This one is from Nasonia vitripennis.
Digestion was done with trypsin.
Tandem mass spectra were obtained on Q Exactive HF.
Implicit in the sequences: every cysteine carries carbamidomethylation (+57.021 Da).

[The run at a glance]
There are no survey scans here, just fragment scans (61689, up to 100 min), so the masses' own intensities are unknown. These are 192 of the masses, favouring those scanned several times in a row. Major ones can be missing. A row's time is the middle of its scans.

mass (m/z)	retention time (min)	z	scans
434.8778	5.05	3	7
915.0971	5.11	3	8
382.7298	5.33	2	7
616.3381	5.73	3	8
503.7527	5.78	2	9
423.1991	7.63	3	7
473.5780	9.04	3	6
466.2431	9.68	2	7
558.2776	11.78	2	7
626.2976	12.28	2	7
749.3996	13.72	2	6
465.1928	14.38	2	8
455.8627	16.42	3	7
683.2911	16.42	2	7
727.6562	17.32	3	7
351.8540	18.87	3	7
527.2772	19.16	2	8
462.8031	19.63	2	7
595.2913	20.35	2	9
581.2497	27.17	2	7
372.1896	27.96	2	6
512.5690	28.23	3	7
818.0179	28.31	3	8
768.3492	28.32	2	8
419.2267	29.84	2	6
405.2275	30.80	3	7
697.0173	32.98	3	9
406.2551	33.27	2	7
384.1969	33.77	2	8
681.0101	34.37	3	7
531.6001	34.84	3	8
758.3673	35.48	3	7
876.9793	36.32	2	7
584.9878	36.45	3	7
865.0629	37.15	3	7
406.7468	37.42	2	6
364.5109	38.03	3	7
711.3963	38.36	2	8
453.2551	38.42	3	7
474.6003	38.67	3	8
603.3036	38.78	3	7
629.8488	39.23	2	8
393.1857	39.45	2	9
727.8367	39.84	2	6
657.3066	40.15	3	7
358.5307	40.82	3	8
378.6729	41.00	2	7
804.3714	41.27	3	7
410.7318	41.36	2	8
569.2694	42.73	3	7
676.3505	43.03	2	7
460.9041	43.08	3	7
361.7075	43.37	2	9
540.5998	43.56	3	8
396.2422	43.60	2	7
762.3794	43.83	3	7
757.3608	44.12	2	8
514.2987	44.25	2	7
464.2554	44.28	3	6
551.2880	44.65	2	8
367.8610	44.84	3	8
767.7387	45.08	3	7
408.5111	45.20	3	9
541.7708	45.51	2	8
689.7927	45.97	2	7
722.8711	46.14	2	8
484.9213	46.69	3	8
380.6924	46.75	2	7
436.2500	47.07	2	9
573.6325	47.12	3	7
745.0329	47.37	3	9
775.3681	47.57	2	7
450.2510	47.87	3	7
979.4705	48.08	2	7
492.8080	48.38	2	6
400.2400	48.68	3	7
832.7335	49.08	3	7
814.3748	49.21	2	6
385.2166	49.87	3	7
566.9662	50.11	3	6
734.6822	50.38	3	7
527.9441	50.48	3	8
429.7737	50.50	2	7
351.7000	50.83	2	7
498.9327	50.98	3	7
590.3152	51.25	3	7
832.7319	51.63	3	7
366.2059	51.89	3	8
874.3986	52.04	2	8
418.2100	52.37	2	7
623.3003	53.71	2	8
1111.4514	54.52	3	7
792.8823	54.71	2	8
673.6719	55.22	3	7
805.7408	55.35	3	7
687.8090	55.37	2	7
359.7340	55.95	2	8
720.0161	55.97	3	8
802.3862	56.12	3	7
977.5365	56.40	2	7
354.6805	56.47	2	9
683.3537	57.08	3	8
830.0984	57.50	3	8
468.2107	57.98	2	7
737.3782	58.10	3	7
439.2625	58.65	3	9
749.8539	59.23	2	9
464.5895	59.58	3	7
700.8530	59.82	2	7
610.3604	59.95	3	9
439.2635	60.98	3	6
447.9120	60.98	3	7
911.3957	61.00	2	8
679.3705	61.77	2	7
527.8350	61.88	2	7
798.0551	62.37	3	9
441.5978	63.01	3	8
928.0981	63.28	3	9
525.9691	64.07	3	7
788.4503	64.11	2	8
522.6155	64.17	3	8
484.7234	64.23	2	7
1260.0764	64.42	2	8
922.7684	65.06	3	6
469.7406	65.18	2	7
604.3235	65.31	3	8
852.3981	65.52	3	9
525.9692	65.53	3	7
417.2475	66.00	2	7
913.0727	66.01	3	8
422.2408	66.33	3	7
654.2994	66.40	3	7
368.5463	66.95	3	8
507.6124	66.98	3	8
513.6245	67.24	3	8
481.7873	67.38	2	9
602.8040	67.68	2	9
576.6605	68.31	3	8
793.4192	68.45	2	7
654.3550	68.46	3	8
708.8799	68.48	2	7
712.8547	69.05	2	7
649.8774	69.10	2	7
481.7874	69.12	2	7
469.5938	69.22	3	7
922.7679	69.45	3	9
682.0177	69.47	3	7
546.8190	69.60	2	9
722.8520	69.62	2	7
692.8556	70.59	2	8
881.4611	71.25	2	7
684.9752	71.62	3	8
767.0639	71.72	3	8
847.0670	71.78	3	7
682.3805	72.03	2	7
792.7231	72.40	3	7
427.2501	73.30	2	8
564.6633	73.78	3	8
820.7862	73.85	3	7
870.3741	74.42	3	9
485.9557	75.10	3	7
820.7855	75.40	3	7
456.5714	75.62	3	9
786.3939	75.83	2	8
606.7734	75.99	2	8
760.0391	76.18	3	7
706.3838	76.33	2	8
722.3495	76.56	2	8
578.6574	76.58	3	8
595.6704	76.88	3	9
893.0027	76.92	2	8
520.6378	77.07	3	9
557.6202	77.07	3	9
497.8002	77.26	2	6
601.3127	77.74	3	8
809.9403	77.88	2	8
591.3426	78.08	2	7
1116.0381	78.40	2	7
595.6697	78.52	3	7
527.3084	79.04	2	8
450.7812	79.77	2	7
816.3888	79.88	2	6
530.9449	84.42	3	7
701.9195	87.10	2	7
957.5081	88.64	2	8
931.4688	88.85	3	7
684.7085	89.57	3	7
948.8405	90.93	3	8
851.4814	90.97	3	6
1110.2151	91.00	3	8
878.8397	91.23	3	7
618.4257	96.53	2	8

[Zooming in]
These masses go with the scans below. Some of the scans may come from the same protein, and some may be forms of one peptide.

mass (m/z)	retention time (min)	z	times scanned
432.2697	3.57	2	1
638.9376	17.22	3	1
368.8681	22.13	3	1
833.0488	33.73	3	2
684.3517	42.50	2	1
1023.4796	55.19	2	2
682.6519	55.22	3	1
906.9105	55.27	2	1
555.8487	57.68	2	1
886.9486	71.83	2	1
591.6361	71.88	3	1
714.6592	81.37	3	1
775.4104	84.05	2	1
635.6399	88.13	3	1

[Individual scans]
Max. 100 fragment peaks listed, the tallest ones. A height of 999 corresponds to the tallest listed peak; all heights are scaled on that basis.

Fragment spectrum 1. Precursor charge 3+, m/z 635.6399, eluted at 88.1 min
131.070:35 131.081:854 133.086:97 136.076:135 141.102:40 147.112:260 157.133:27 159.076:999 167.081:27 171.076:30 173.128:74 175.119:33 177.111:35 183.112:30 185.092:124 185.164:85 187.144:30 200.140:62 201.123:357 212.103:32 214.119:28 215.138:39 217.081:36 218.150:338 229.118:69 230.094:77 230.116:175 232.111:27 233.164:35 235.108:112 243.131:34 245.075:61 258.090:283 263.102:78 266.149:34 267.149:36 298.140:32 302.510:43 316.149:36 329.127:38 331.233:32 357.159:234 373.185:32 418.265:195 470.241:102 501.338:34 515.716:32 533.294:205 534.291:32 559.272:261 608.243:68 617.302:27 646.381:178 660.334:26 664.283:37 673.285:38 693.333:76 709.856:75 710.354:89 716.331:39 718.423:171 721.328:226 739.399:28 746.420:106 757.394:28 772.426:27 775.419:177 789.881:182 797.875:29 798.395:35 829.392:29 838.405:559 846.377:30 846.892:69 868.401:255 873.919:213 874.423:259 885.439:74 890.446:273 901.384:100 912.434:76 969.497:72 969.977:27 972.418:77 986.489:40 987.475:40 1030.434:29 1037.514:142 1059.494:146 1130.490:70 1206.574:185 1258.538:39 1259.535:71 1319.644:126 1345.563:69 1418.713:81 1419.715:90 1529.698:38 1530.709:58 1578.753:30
Fragment matches: nothing assigned
Top hit: not identified

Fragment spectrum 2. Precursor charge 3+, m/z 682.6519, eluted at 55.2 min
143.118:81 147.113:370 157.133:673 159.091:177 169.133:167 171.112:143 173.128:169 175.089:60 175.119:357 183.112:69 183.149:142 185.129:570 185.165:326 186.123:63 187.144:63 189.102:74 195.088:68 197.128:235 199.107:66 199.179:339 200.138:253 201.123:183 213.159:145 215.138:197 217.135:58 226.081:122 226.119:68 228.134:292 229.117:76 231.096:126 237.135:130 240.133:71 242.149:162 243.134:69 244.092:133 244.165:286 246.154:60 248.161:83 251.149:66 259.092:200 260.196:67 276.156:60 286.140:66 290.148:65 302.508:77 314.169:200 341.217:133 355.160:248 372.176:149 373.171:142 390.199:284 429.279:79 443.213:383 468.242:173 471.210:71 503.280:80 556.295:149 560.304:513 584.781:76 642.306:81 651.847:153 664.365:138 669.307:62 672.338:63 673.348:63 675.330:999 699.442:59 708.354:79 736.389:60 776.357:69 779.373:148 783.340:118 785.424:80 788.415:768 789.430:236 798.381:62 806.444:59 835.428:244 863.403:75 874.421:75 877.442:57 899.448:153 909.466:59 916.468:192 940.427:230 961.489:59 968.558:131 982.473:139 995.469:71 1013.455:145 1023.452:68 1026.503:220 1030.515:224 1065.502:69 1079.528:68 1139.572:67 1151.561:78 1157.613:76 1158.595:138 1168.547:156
Fragment matches: 147.113 [y1 +K], 276.156 [y2 +E], 390.199 [y3 +N], 503.280 [y4 +L], 560.304 [y5 +G], 675.330 [y6 +D], 788.415 [y7 +I], 916.468 [y8 +Q], 1030.515 [y9 +N], 185.129 [b2 +AL], 314.169 [b3 +E], 443.213 [b4 +E], 556.295 [b5 +I], 373.171 [y3-NH3], 899.448 [y8-NH3], 157.133 [a2], 286.140 [internal-IDG], 372.176 [internal-LEE]
Top hit: ALEEIDGCQNQIDGLNEK
P(correct): 99%
Source protein: Protein SET (100118216, A0A7M7G4G2)

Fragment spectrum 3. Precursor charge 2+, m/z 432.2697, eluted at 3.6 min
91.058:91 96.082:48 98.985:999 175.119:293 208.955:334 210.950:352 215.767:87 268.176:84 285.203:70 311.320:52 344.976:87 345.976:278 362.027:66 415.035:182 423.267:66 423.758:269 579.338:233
Fragment matches: 175.119 [y1 +R], 579.338 [y5], 285.203 [b2 +KR], 268.176 [b2-NH3], 423.267 [parent-H2O++], 423.758 [parent-NH3++]
Top hit: KRPLGHR
P(correct): 90%
Source protein: Protein SET (100118216, A0A7M7G4G2)

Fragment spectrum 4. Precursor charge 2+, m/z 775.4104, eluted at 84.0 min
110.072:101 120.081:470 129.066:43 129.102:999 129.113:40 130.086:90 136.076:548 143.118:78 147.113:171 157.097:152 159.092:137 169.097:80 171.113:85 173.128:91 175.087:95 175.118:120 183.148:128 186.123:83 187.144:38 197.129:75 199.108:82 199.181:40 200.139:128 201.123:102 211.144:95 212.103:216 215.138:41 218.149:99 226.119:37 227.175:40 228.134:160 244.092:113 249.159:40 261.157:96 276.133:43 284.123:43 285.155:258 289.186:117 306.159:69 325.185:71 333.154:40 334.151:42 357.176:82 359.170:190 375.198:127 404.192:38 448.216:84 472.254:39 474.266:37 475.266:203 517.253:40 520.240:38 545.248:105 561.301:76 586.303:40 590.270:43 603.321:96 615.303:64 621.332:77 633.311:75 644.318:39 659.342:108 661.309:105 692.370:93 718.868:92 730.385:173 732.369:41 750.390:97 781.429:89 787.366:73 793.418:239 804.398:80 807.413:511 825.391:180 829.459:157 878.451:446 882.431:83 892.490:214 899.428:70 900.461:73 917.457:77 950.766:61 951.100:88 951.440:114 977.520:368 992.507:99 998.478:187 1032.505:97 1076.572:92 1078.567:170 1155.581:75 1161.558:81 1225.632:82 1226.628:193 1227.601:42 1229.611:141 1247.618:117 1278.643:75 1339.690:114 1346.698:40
Fragment matches: 147.113 [y1 +K], 261.157 [y2 +N], 375.198 [y3 +N], 474.266 [y4 +V], 621.332 [y5 +F], 692.370 [y6 +A], 793.418 [y7 +T], 892.490 [y8 +V], 1078.567 [y9 +W], 1225.632 [y10 +F], 1339.690 [y11 +N], 718.868 [y12++ +P], 211.144 [b2 +IP], 325.185 [b3 +N], 472.254 [b4 +F], 129.102 [y1-H2O], 130.086 [y1-NH3], 183.148 [a2], 359.170 [internal-PNF], 545.248 [internal-PNFW], 644.318 [internal-PNFWV], 120.081 [imm. F], 159.092 [imm. W]
Top hit: IPNFWVTAFVNNK
P(correct): 99%
Source protein: Protein SET (100118216, A0A7M7G4G2)
Likely also present: GVQYLNEIKDSVVAGFQWAAK, charge 3, m/z 775.07; its peaks: 157.097 [b2], 218.149 [y2], 285.155 [b3], 289.186 [y3], 448.216 [b4], 475.266 [y4], 561.301 [b5], 603.321 [y5], 750.390 [y6], 807.413 [y7], 878.451 [y8], 977.520 [y9], 1247.618 [b11], 1278.643 [y12], 1346.698 [b12]

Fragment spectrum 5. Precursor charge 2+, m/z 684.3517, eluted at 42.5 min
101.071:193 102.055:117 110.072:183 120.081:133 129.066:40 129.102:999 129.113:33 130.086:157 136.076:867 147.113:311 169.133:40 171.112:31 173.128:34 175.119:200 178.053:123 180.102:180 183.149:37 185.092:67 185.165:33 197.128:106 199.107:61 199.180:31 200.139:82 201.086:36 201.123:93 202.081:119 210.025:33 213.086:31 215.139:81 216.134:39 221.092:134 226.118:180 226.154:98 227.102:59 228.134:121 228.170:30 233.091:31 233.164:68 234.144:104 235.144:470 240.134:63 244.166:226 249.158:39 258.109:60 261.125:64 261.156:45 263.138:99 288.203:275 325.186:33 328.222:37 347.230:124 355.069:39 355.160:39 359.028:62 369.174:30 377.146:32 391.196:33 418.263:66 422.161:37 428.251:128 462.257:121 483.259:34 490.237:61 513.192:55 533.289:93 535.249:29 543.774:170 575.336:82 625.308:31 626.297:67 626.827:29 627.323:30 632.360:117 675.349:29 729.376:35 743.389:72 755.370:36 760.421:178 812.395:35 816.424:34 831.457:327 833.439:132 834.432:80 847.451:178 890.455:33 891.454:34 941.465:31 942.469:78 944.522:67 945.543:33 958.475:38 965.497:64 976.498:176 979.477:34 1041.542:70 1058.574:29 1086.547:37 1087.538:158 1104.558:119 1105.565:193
Fragment matches: 147.113 [y1 +K], 234.144 [y2 +S], 347.230 [y3 +L], 462.257 [y4 +D], 575.336 [y5 +L], 760.421 [y7 +NA], 847.451 [y8 +S], 976.498 [y9 +E], 1104.558 [y10 +Q], 263.138 [b2 +YV], 391.196 [b3 +Q], 129.102 [y1-H2O], 130.086 [y1-NH3], 216.134 [y2-H2O], 743.389 [y7-NH3], 958.475 [y9-H2O], 1086.547 [y10-H2O], 1087.538 [y10-NH3], 543.774 [y10-H2O++], 235.144 [a2], 101.071 [imm. Q], 102.055 [imm. E], 136.076 [imm. Y], 1105.565 [y10 M+1]
Top hit: YVQESNALDLSK as its M+1 isotope
P(correct): 99%
Source protein: Nuclear RNA export factor 1 (A0A7M7G1K2)

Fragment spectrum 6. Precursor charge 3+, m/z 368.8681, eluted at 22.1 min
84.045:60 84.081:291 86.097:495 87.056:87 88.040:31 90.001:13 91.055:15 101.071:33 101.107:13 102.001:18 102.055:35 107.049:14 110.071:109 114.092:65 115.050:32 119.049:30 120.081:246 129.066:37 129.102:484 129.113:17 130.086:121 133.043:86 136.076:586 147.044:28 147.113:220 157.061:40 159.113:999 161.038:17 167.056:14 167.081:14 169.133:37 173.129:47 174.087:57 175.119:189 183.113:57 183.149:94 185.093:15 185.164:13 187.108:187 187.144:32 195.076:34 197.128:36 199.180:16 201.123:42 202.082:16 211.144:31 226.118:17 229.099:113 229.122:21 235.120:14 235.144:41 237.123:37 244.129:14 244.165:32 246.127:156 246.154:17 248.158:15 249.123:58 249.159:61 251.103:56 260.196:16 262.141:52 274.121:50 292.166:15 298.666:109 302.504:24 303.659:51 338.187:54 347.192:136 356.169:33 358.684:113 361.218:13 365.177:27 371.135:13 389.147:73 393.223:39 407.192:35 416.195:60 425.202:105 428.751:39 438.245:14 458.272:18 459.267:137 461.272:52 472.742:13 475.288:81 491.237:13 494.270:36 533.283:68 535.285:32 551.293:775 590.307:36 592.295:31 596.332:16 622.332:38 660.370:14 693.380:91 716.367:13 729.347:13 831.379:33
Fragment matches: 175.119 [y1 +R], 459.267 [y4 +GNL], 596.332 [y5 +H], 298.666 [y5++], 693.380 [y6 +P], 347.192 [y6++], 202.082 [b2 +NS], 87.056 [a1], 174.087 [a2], 86.097 [imm. L/I], 110.071 [imm. H], 129.113 [imm. R]
Top hit: NSPLPHGNLR
P(correct): 99%
Source protein: Nuclear RNA export factor 1 (A0A7M7G1K2)

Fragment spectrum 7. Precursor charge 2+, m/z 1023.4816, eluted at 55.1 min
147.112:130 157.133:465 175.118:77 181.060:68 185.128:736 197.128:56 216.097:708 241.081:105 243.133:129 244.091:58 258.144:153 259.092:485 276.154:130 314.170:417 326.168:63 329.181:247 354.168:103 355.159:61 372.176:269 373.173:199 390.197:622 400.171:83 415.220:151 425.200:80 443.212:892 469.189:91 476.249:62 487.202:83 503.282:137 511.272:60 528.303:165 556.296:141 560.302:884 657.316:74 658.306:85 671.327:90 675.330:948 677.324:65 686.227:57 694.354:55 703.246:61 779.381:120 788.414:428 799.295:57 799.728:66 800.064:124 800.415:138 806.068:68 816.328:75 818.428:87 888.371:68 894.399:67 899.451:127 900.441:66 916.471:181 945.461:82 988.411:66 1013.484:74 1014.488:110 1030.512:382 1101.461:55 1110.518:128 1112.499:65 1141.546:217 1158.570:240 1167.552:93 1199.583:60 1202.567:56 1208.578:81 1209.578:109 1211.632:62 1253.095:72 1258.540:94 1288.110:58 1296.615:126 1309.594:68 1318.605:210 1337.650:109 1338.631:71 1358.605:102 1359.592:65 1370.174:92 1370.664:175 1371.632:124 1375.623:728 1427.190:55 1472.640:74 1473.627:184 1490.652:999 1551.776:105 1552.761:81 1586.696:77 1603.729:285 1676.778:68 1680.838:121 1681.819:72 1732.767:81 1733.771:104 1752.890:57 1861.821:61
Same neutral mass as scan 2, at another charge and at about the same time. Shared peaks include scan 2's y2, y3, y4, y5, y6, y7, y8 and y9.
Fragment matches: 147.112 [y1 +K], 276.154 [y2 +E], 390.197 [y3 +N], 503.282 [y4 +L], 560.302 [y5 +G], 675.330 [y6 +D], 788.414 [y7 +I], 916.471 [y8 +Q], 1030.512 [y9 +N], 1158.570 [y10 +Q], 1318.605 [y11 +C], 1375.623 [y12 +G], 1490.652 [y13 +D], 1603.729 [y14 +I], 1732.767 [y15 +E], 1861.821 [y16 +E], 185.128 [b2 +AL], 314.170 [b3 +E], 443.212 [b4 +E], 556.296 [b5 +I], 671.327 [b6 +D], 888.371 [b8 +GC], 1258.540 [b11 +QNQ], 258.144 [y2-H2O], 373.173 [y3-NH3], 657.316 [y6-H2O], 658.306 [y6-NH3], 899.451 [y8-NH3], 1013.484 [y9-NH3], 1141.546 [y10-NH3], 1358.605 [y12-NH3], 1472.640 [y13-H2O], 1473.627 [y13-NH3], 1586.696 [y14-NH3], 425.200 [b4-H2O], 157.133 [a2], 415.220 [a4], 528.303 [a5], 241.081 [internal-EE-H2O], 243.133 [internal-LE], 244.091 [internal-NE], 259.092 [internal-EE], 372.176 [internal-LEE], 487.202 [internal-EEID], 1733.771 [y15 M+1]
Top hit: ALEEIDGCQNQIDGLNEK
P(correct): 90%
Source protein: Protein SET (100118216, A0A7M7G4G2)
Likely also present: SQIFSTASDNQHTVTIQVYEGERPMTK, charge 3, m/z 1023.16; its peaks: 216.097 [b2], 329.181 [b3], 476.249 [b4], 1110.518 [y9], 1337.650 [y11], 1551.776 [y13]

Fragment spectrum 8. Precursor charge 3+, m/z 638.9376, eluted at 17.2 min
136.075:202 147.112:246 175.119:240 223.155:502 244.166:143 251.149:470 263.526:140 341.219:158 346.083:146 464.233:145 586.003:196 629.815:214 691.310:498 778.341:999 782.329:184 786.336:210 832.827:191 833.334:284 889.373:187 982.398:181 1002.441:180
Fragment matches: 175.119 [y1 +R], 691.310 [y6], 778.341 [y7 +S], 1002.441 [y9 +SH], 832.827 [y15++], 889.373 [y16++ +L], 251.149 [b2 +HL], 782.329 [b7], 982.398 [b9-H2O], 223.155 [a2], 833.334 [y15++ M+1]
Top hit: HLDDDVSMSHSSNNNSR
P(correct): 90%
Source protein: Nuclear RNA export factor 1 (A0A7M7G1K2)

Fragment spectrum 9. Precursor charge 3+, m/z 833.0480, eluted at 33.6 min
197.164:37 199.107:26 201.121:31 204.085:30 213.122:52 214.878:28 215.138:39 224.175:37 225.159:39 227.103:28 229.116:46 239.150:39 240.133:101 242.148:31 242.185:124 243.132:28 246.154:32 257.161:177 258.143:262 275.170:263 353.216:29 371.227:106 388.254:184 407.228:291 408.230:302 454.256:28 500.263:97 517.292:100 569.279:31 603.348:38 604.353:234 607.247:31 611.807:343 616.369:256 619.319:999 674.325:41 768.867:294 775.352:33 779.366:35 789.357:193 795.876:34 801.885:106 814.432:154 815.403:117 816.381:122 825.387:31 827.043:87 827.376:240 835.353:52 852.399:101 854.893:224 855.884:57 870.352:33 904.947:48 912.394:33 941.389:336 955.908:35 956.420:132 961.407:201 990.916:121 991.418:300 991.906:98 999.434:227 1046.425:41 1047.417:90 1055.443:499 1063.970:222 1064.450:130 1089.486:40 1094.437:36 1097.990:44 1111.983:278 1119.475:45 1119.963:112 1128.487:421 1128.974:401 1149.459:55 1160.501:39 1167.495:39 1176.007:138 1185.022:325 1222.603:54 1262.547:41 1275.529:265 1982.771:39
Fragment matches: 275.170 [y2 +QK], 388.254 [y3 +I], 517.292 [y4 +E], 616.369 [y5 +V], 1222.603 [y10], 611.807 [y10++], 768.867 [y14++], 854.893 [y16++ +GD], 912.394 [y17++ +D], 955.908 [y18++ +S], 999.434 [y19++ +S], 1063.970 [y20++ +E], 1128.487 [y21++ +E], 1185.022 [y22++ +L], 242.185 [b2 +KL], 371.227 [b3 +E], 500.263 [b4 +E], 674.325 [b6 +SS], 789.357 [b7 +D], 961.407 [b9 +GD], 1089.486 [b11 +GA], 1160.501 [b12 +A], 1275.529 [b13 +D], 941.389 [b18++], 990.916 [b19++ +V], 1055.443 [b20++ +E], 1111.983 [b21++ +I], 1176.007 [b22++ +Q], 257.161 [y2-H2O], 258.143 [y2-NH3], 1119.475 [y21-H2O++], 1119.963 [y21-NH3++], 224.175 [b2-H2O], 225.159 [b2-NH3], 353.216 [b3-H2O], 1046.425 [b20-H2O++], 1167.495 [b22-NH3++], 827.043 [parent-H2O+++], 827.376 [parent-NH3+++], 201.121 [internal-VE-CO], 215.138 [internal-LE-CO], 229.116 [internal-VE], 242.148 [internal-IQ], 243.132 [internal-LE]
Top hit: KLEESSDGDGAADGRDYDVEIQK
P(correct): 99%
Source protein: Protein SET (100118216, A0A7M7G4G2)

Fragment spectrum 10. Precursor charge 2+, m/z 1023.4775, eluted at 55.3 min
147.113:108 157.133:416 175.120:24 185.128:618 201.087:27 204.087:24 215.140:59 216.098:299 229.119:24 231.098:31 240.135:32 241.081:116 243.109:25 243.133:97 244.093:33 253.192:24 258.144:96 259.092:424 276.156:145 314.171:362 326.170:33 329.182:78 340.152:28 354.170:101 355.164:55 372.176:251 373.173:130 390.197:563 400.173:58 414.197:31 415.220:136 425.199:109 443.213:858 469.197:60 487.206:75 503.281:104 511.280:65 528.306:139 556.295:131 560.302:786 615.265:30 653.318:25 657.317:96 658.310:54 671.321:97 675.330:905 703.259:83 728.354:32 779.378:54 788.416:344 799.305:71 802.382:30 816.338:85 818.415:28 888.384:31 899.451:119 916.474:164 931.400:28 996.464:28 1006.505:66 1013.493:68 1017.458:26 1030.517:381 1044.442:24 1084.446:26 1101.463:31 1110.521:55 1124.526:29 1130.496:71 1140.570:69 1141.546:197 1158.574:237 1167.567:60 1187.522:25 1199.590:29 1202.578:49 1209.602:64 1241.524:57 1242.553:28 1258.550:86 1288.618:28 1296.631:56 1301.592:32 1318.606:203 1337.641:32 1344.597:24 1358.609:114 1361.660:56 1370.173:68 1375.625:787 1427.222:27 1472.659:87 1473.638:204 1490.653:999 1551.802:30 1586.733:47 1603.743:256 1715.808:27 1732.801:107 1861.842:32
The same neutral mass as scan 2, at another charge and at about the same time. Recurring here: scan 2's y2, y3, y4, y5, y6, y7, y8 and y9.
Fragment matches: 147.113 [y1 +K], 276.156 [y2 +E], 390.197 [y3 +N], 503.281 [y4 +L], 560.302 [y5 +G], 675.330 [y6 +D], 788.416 [y7 +I], 916.474 [y8 +Q], 1030.517 [y9 +N], 1158.574 [y10 +Q], 1318.606 [y11 +C], 1375.625 [y12 +G], 1490.653 [y13 +D], 1603.743 [y14 +I], 802.382 [y14++], 1732.801 [y15 +E], 1861.842 [y16 +E], 185.128 [b2 +AL], 314.171 [b3 +E], 443.213 [b4 +E], 556.295 [b5 +I], 671.321 [b6 +D], 728.354 [b7 +G], 888.384 [b8 +C], 1258.550 [b11 +QNQ], 258.144 [y2-H2O], 373.173 [y3-NH3], 657.317 [y6-H2O], 658.310 [y6-NH3], 899.451 [y8-NH3], 1013.493 [y9-NH3], 1140.570 [y10-H2O], 1141.546 [y10-NH3], 1301.592 [y11-NH3], 1358.609 [y12-NH3], 1472.659 [y13-H2O], 1473.638 [y13-NH3], 1586.733 [y14-NH3], 425.199 [b4-H2O], 653.318 [b6-H2O], 1241.524 [b11-NH3], 157.133 [a2], 415.220 [a4], 528.306 [a5], 215.140 [internal-LE-CO], 216.098 [internal-NE-CO], 229.119 [internal-ID], 231.098 [internal-EE-CO], 241.081 [internal-EE-H2O], 243.109 [internal-QN], 243.133 [internal-LE], 244.093 [internal-NE], 259.092 [internal-EE], 372.176 [internal-LEE], 414.197 [internal-QIDG], 487.206 [internal-EEID]
Top hit: ALEEIDGCQNQIDGLNEK
P(correct): 99%
Source protein: Protein SET (100118216, A0A7M7G4G2)

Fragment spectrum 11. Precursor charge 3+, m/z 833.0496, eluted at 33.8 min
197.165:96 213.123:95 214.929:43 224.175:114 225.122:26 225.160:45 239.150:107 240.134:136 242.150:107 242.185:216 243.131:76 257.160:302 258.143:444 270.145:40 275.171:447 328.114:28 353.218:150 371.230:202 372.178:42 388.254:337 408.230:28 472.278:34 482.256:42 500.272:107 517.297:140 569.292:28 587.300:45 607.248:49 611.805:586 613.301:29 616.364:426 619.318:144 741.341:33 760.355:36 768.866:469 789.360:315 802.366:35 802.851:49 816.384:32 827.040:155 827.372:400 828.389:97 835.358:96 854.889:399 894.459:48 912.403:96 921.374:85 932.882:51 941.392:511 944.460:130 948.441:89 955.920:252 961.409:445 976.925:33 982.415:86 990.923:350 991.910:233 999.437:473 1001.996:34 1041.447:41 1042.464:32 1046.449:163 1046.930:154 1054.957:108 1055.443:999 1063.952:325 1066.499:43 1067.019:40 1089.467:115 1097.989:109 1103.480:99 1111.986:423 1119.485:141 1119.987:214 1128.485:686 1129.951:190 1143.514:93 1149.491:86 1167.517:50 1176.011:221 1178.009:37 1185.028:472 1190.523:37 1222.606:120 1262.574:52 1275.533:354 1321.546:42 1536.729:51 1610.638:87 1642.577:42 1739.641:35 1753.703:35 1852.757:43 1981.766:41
The same precursor as scan 9 and at about the same time. Recurring here: that scan's y14++, y16++, y17++, y18++, y19++, y20++, y21++ and y22++.
Fragment matches: 275.171 [y2 +QK], 388.254 [y3 +I], 517.297 [y4 +E], 616.364 [y5 +V], 894.459 [y7 +YD], 1222.606 [y10 +GRD], 611.805 [y10++], 1536.729 [y14], 768.866 [y14++], 854.889 [y16++ +GD], 912.403 [y17++ +D], 955.920 [y18++ +S], 999.437 [y19++ +S], 1063.952 [y20++ +E], 1128.485 [y21++ +E], 1185.028 [y22++ +L], 242.185 [b2 +KL], 371.230 [b3 +E], 500.272 [b4 +E], 587.300 [b5 +S], 789.360 [b7 +SD], 961.409 [b9 +GD], 1089.467 [b11 +GA], 1275.533 [b13 +AD], 941.392 [b18++], 990.923 [b19++ +V], 1055.443 [b20++ +E], 1111.986 [b21++ +I], 1176.011 [b22++ +Q], 257.160 [y2-H2O], 258.143 [y2-NH3], 760.355 [y14-NH3++], 1054.957 [y20-H2O++], 1119.485 [y21-H2O++], 224.175 [b2-H2O], 225.160 [b2-NH3], 353.218 [b3-H2O], 482.256 [b4-H2O], 569.292 [b5-H2O], 932.882 [b18-NH3++], 982.415 [b19-NH3++], 1046.449 [b20-H2O++], 1046.930 [b20-NH3++], 1103.480 [b21-NH3++], 472.278 [a4], 827.040 [parent-H2O+++], 827.372 [parent-NH3+++], 225.122 [internal-LE-H2O], 242.150 [internal-IQ], 243.131 [internal-LE], 372.178 [internal-LEE], 1119.987 [y21-H2O++ M+1]
Top hit: KLEESSDGDGAADGRDYDVEIQK
P(correct): 99%
Source protein: Protein SET (100118216, A0A7M7G4G2)

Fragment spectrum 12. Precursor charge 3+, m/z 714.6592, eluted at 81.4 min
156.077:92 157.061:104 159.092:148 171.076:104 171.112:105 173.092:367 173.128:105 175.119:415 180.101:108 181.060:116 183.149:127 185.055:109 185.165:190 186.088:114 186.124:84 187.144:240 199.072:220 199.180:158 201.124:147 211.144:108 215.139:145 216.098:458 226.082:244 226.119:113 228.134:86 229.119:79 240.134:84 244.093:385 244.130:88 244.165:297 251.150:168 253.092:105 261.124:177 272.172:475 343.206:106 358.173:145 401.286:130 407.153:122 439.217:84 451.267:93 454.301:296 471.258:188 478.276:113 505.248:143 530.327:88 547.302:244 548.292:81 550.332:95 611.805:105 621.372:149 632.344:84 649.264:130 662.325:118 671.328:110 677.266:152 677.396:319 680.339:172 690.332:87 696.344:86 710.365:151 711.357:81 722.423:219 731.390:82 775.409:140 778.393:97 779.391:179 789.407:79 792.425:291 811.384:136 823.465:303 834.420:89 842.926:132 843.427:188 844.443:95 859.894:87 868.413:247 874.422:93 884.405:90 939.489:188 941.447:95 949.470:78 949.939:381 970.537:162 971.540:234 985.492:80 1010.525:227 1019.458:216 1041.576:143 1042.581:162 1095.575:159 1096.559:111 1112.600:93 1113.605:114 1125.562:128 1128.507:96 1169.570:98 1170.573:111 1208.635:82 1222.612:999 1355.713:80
Fragment matches: 175.119 [y1 +R], 401.286 [y3 +LL], 530.327 [y4 +E], 677.396 [y5 +F], 792.425 [y6 +D], 939.489 [y7 +F], 1010.525 [y8 +A], 1125.562 [y9 +D], 1222.612 [y10 +P], 611.805 [y10++], 680.339 [y11++ +H], 811.384 [y13++ +FD], 868.413 [y14++ +N], 949.939 [y15++ +Y], 244.093 [b2 +NE], 407.153 [b3 +Y], 775.409 [y6-NH3], 671.328 [y11-H2O++], 859.894 [y14-NH3++], 226.082 [b2-H2O], 216.098 [a2]
Top hit: NEYNFDHPDAFDFELLR
P(correct): 99%
Source protein: Uridine kinase (A0A7M7Q7R9)
Likely also present: IHINPGM(ox)FTAAFTTAVIYR, charge 3, m/z 713.71; its peaks: 251.150 [b2], 451.267 [y3], 478.276 [b4], 550.332 [y4], 621.372 [y5], 722.423 [y6], 779.391 [b7], 823.465 [y7], 970.537 [y8], 1041.576 [y9], 1169.570 [b11]

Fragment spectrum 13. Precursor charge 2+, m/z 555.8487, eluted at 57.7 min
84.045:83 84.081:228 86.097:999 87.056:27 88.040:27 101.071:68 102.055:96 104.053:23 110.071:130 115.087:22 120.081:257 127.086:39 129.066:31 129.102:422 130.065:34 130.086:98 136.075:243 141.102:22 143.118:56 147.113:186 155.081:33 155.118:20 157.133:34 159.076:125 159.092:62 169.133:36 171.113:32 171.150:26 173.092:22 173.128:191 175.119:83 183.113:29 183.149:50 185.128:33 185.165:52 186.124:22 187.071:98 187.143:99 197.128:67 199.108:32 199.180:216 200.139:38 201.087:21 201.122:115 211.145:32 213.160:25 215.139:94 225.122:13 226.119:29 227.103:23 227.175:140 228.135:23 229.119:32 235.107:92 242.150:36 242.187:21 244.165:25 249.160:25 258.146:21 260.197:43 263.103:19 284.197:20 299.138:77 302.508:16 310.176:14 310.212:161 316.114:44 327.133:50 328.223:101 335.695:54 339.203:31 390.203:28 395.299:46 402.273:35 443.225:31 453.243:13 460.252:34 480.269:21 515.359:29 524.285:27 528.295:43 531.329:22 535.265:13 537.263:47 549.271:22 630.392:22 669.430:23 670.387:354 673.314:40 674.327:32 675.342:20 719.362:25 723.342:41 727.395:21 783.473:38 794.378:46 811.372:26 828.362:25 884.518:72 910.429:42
Fragment matches: 147.113 [y1 +K], 460.252 [y4 +QNA], 670.387 [y6 +PI], 335.695 [y6++], 783.473 [y7 +I], 884.518 [y8 +T], 227.175 [b2 +LL], 328.223 [b3 +T], 129.102 [y1-H2O], 130.086 [y1-NH3], 200.139 [y2-H2O], 201.122 [y2-NH3], 443.225 [y4-NH3], 310.212 [b3-H2O], 199.180 [a2], 339.203 [internal-PIQ], 453.243 [internal-PIQN], 524.285 [internal-PIQNA], 84.045 [imm. Q-NH3], 84.081 [imm. K-NH3], 86.097 [imm. L/I], 87.056 [imm. N], 101.071 [imm. Q]
Top hit: LLTIPIQNAK
P(correct): 99%
Source protein: Transcription factor Dp-1 (A0A7M7IQQ2)

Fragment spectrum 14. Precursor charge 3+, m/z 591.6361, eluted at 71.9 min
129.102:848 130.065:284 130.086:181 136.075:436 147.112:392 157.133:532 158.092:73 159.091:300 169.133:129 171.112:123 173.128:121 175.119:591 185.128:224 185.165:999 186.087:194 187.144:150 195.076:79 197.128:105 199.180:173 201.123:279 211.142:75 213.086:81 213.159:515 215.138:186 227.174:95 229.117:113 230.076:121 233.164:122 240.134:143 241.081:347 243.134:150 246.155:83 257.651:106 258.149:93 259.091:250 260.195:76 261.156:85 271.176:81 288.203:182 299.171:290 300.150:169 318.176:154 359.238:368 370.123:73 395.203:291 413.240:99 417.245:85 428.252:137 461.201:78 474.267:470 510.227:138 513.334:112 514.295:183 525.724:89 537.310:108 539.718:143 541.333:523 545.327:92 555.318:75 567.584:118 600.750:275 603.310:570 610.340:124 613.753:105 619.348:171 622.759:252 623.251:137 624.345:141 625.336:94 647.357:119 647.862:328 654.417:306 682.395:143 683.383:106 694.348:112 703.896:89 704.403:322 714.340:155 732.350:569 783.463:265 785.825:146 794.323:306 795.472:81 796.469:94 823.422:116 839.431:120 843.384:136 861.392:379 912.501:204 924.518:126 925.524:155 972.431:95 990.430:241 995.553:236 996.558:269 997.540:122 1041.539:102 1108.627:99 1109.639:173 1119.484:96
Fragment matches: 175.119 [y1 +R], 288.203 [y2 +L], 359.238 [y3 +A], 474.267 [y4 +D], 603.310 [y5 +E], 732.350 [y6 +E], 861.392 [y7 +E], 990.430 [y8 +E], 1119.484 [y9 +E], 428.252 [b4], 541.333 [b5 +I], 654.417 [b6 +L], 783.463 [b7 +E], 912.501 [b8 +E], 1041.539 [b9 +E], 158.092 [y1-NH3], 714.340 [y6-H2O], 843.384 [y7-H2O], 972.431 [y8-H2O], 413.240 [internal-IADI]
Top hit: KIADILEEEEEDALR
P(correct): 99%
Source protein: Protein SET (100118216, A0A7M7G4G2)

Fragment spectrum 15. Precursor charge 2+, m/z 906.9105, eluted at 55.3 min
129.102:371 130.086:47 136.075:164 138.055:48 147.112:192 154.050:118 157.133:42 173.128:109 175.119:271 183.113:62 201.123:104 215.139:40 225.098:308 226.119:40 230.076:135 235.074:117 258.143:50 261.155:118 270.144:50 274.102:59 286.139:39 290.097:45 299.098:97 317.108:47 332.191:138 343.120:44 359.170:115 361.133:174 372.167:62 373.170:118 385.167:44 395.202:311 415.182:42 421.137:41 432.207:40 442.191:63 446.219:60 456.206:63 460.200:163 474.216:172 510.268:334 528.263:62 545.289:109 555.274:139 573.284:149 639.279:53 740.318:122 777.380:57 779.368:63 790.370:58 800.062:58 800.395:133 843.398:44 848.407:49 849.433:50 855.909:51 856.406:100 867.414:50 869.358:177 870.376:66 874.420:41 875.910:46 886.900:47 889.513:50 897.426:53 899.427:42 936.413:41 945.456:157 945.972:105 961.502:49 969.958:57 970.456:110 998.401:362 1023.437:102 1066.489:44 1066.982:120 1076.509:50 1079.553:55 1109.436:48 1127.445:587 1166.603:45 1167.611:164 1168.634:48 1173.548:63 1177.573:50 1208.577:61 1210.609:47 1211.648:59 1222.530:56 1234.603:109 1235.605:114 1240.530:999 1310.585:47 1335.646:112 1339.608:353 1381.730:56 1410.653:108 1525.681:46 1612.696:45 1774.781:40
Fragment matches: 175.119 [y1 +R], 395.202 [y3 +GY], 639.279 [y5 +ED], 740.318 [y6 +T], 869.358 [y7 +E], 998.401 [y8 +E], 1127.445 [y9 +E], 1240.530 [y10 +L], 1339.608 [y11 +V], 1410.653 [y12 +A], 1525.681 [y13 +D], 1612.696 [y14 +S], 201.123 [b2 +LS], 474.216 [b5 +SDA], 573.284 [b6 +V], 1109.436 [y9-H2O], 1222.530 [y10-H2O], 183.113 [b2-H2O], 270.144 [b3-H2O], 385.167 [b4-H2O], 456.206 [b5-H2O], 555.274 [b6-H2O], 173.128 [a2], 545.289 [a6], 274.102 [internal-SDA], 286.139 [internal-DAV], 290.097 [internal-SSD], 361.133 [internal-SSDA], 373.170 [internal-SDAV], 136.075 [imm. Y]
Top hit: LSSDAVLEEETEDGYR
P(correct): 99%
Source protein: J domain-containing protein (100123874, A0A7M7LJY7)

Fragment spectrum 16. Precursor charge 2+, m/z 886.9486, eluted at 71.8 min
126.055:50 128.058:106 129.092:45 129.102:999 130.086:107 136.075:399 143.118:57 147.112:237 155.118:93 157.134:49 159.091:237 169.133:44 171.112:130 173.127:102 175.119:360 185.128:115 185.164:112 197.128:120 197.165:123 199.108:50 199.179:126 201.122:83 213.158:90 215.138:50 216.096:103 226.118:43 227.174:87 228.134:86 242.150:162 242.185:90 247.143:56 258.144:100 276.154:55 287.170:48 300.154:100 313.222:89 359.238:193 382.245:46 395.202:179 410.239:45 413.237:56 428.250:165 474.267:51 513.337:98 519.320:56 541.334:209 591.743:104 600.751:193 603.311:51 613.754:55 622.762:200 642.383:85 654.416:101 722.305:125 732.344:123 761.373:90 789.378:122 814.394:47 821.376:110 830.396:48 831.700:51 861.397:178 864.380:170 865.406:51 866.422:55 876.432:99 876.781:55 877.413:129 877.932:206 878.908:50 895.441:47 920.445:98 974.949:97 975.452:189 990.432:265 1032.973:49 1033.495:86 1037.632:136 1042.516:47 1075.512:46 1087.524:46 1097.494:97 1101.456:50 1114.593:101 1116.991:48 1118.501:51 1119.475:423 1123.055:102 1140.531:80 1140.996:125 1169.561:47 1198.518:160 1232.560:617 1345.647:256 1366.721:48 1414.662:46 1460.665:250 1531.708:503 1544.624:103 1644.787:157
The same neutral mass as scan 14, in a different charge state and at about the same time. Recurring here: scan 14's y1, y3, y4, y5, y6, y7, y8 and y9.
Fragment matches: 175.119 [y1 +R], 359.238 [y3 +AL], 474.267 [y4 +D], 603.311 [y5 +E], 732.344 [y6 +E], 861.397 [y7 +E], 990.432 [y8 +E], 1119.475 [y9 +E], 1232.560 [y10 +L], 1345.647 [y11 +I], 1460.665 [y12 +D], 1531.708 [y13 +A], 1644.787 [y14 +I], 242.185 [b2 +KI], 313.222 [b3 +A], 428.250 [b4 +D], 541.334 [b5 +I], 654.416 [b6 +L], 1414.662 [b12], 1101.456 [y9-H2O], 814.394 [y14-NH3++], 410.239 [b4-H2O], 513.337 [a5], 877.932 [parent-H2O++], 300.154 [internal-IAD], 413.237 [internal-IADI]
Top hit: KIADILEEEEEDALR
P(correct): 99%
Source protein: Protein SET (100118216, A0A7M7G4G2)

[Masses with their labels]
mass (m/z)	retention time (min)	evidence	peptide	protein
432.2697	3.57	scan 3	KRPLGHR	Protein SET (A0A7M7G4G2)
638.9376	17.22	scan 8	HLDDDVSMSHSSNNNSR	Nuclear RNA export factor 1 (A0A7M7G1K2)
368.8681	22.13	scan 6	NSPLPHGNLR	Nuclear RNA export factor 1 (A0A7M7G1K2)
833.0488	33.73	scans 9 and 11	KLEESSDGDGAADGRDYDVEIQK	Protein SET (A0A7M7G4G2)
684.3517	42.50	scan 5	YVQESNALDLSK as its M+1 isotope	Nuclear RNA export factor 1 (A0A7M7G1K2)
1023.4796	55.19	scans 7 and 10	ALEEIDGCQNQIDGLNEK	Protein SET (A0A7M7G4G2)
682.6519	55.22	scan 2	ALEEIDGCQNQIDGLNEK	Protein SET (A0A7M7G4G2)
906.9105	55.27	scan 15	LSSDAVLEEETEDGYR	J domain-containing protein (A0A7M7LJY7)
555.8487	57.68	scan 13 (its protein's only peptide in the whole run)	LLTIPIQNAK	Transcription factor Dp-1 (A0A7M7IQQ2) (rests on one peptide)
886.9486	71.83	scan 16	KIADILEEEEEDALR	Protein SET (A0A7M7G4G2)
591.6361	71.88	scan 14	KIADILEEEEEDALR	Protein SET (A0A7M7G4G2)
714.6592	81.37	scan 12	NEYNFDHPDAFDFELLR	Uridine kinase (A0A7M7Q7R9)
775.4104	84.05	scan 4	IPNFWVTAFVNNK	Protein SET (A0A7M7G4G2)
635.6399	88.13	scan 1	unassigned	-

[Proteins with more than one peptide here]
- Scans 2, 3, 4, 7, 9, 10, 11, 14 and 16: 5 peptides of Protein SET (100118216, A0A7M7G4G2). These scans cover residues 10-50, 80-107 and 182-188 of its 320 residues.
- Scans 5, 6 and 8: 3 peptides of Nuclear RNA export factor 1 (A0A7M7G1K2). These scans cover residues 70-86, 104-113 and 225-236 of its 640 residues.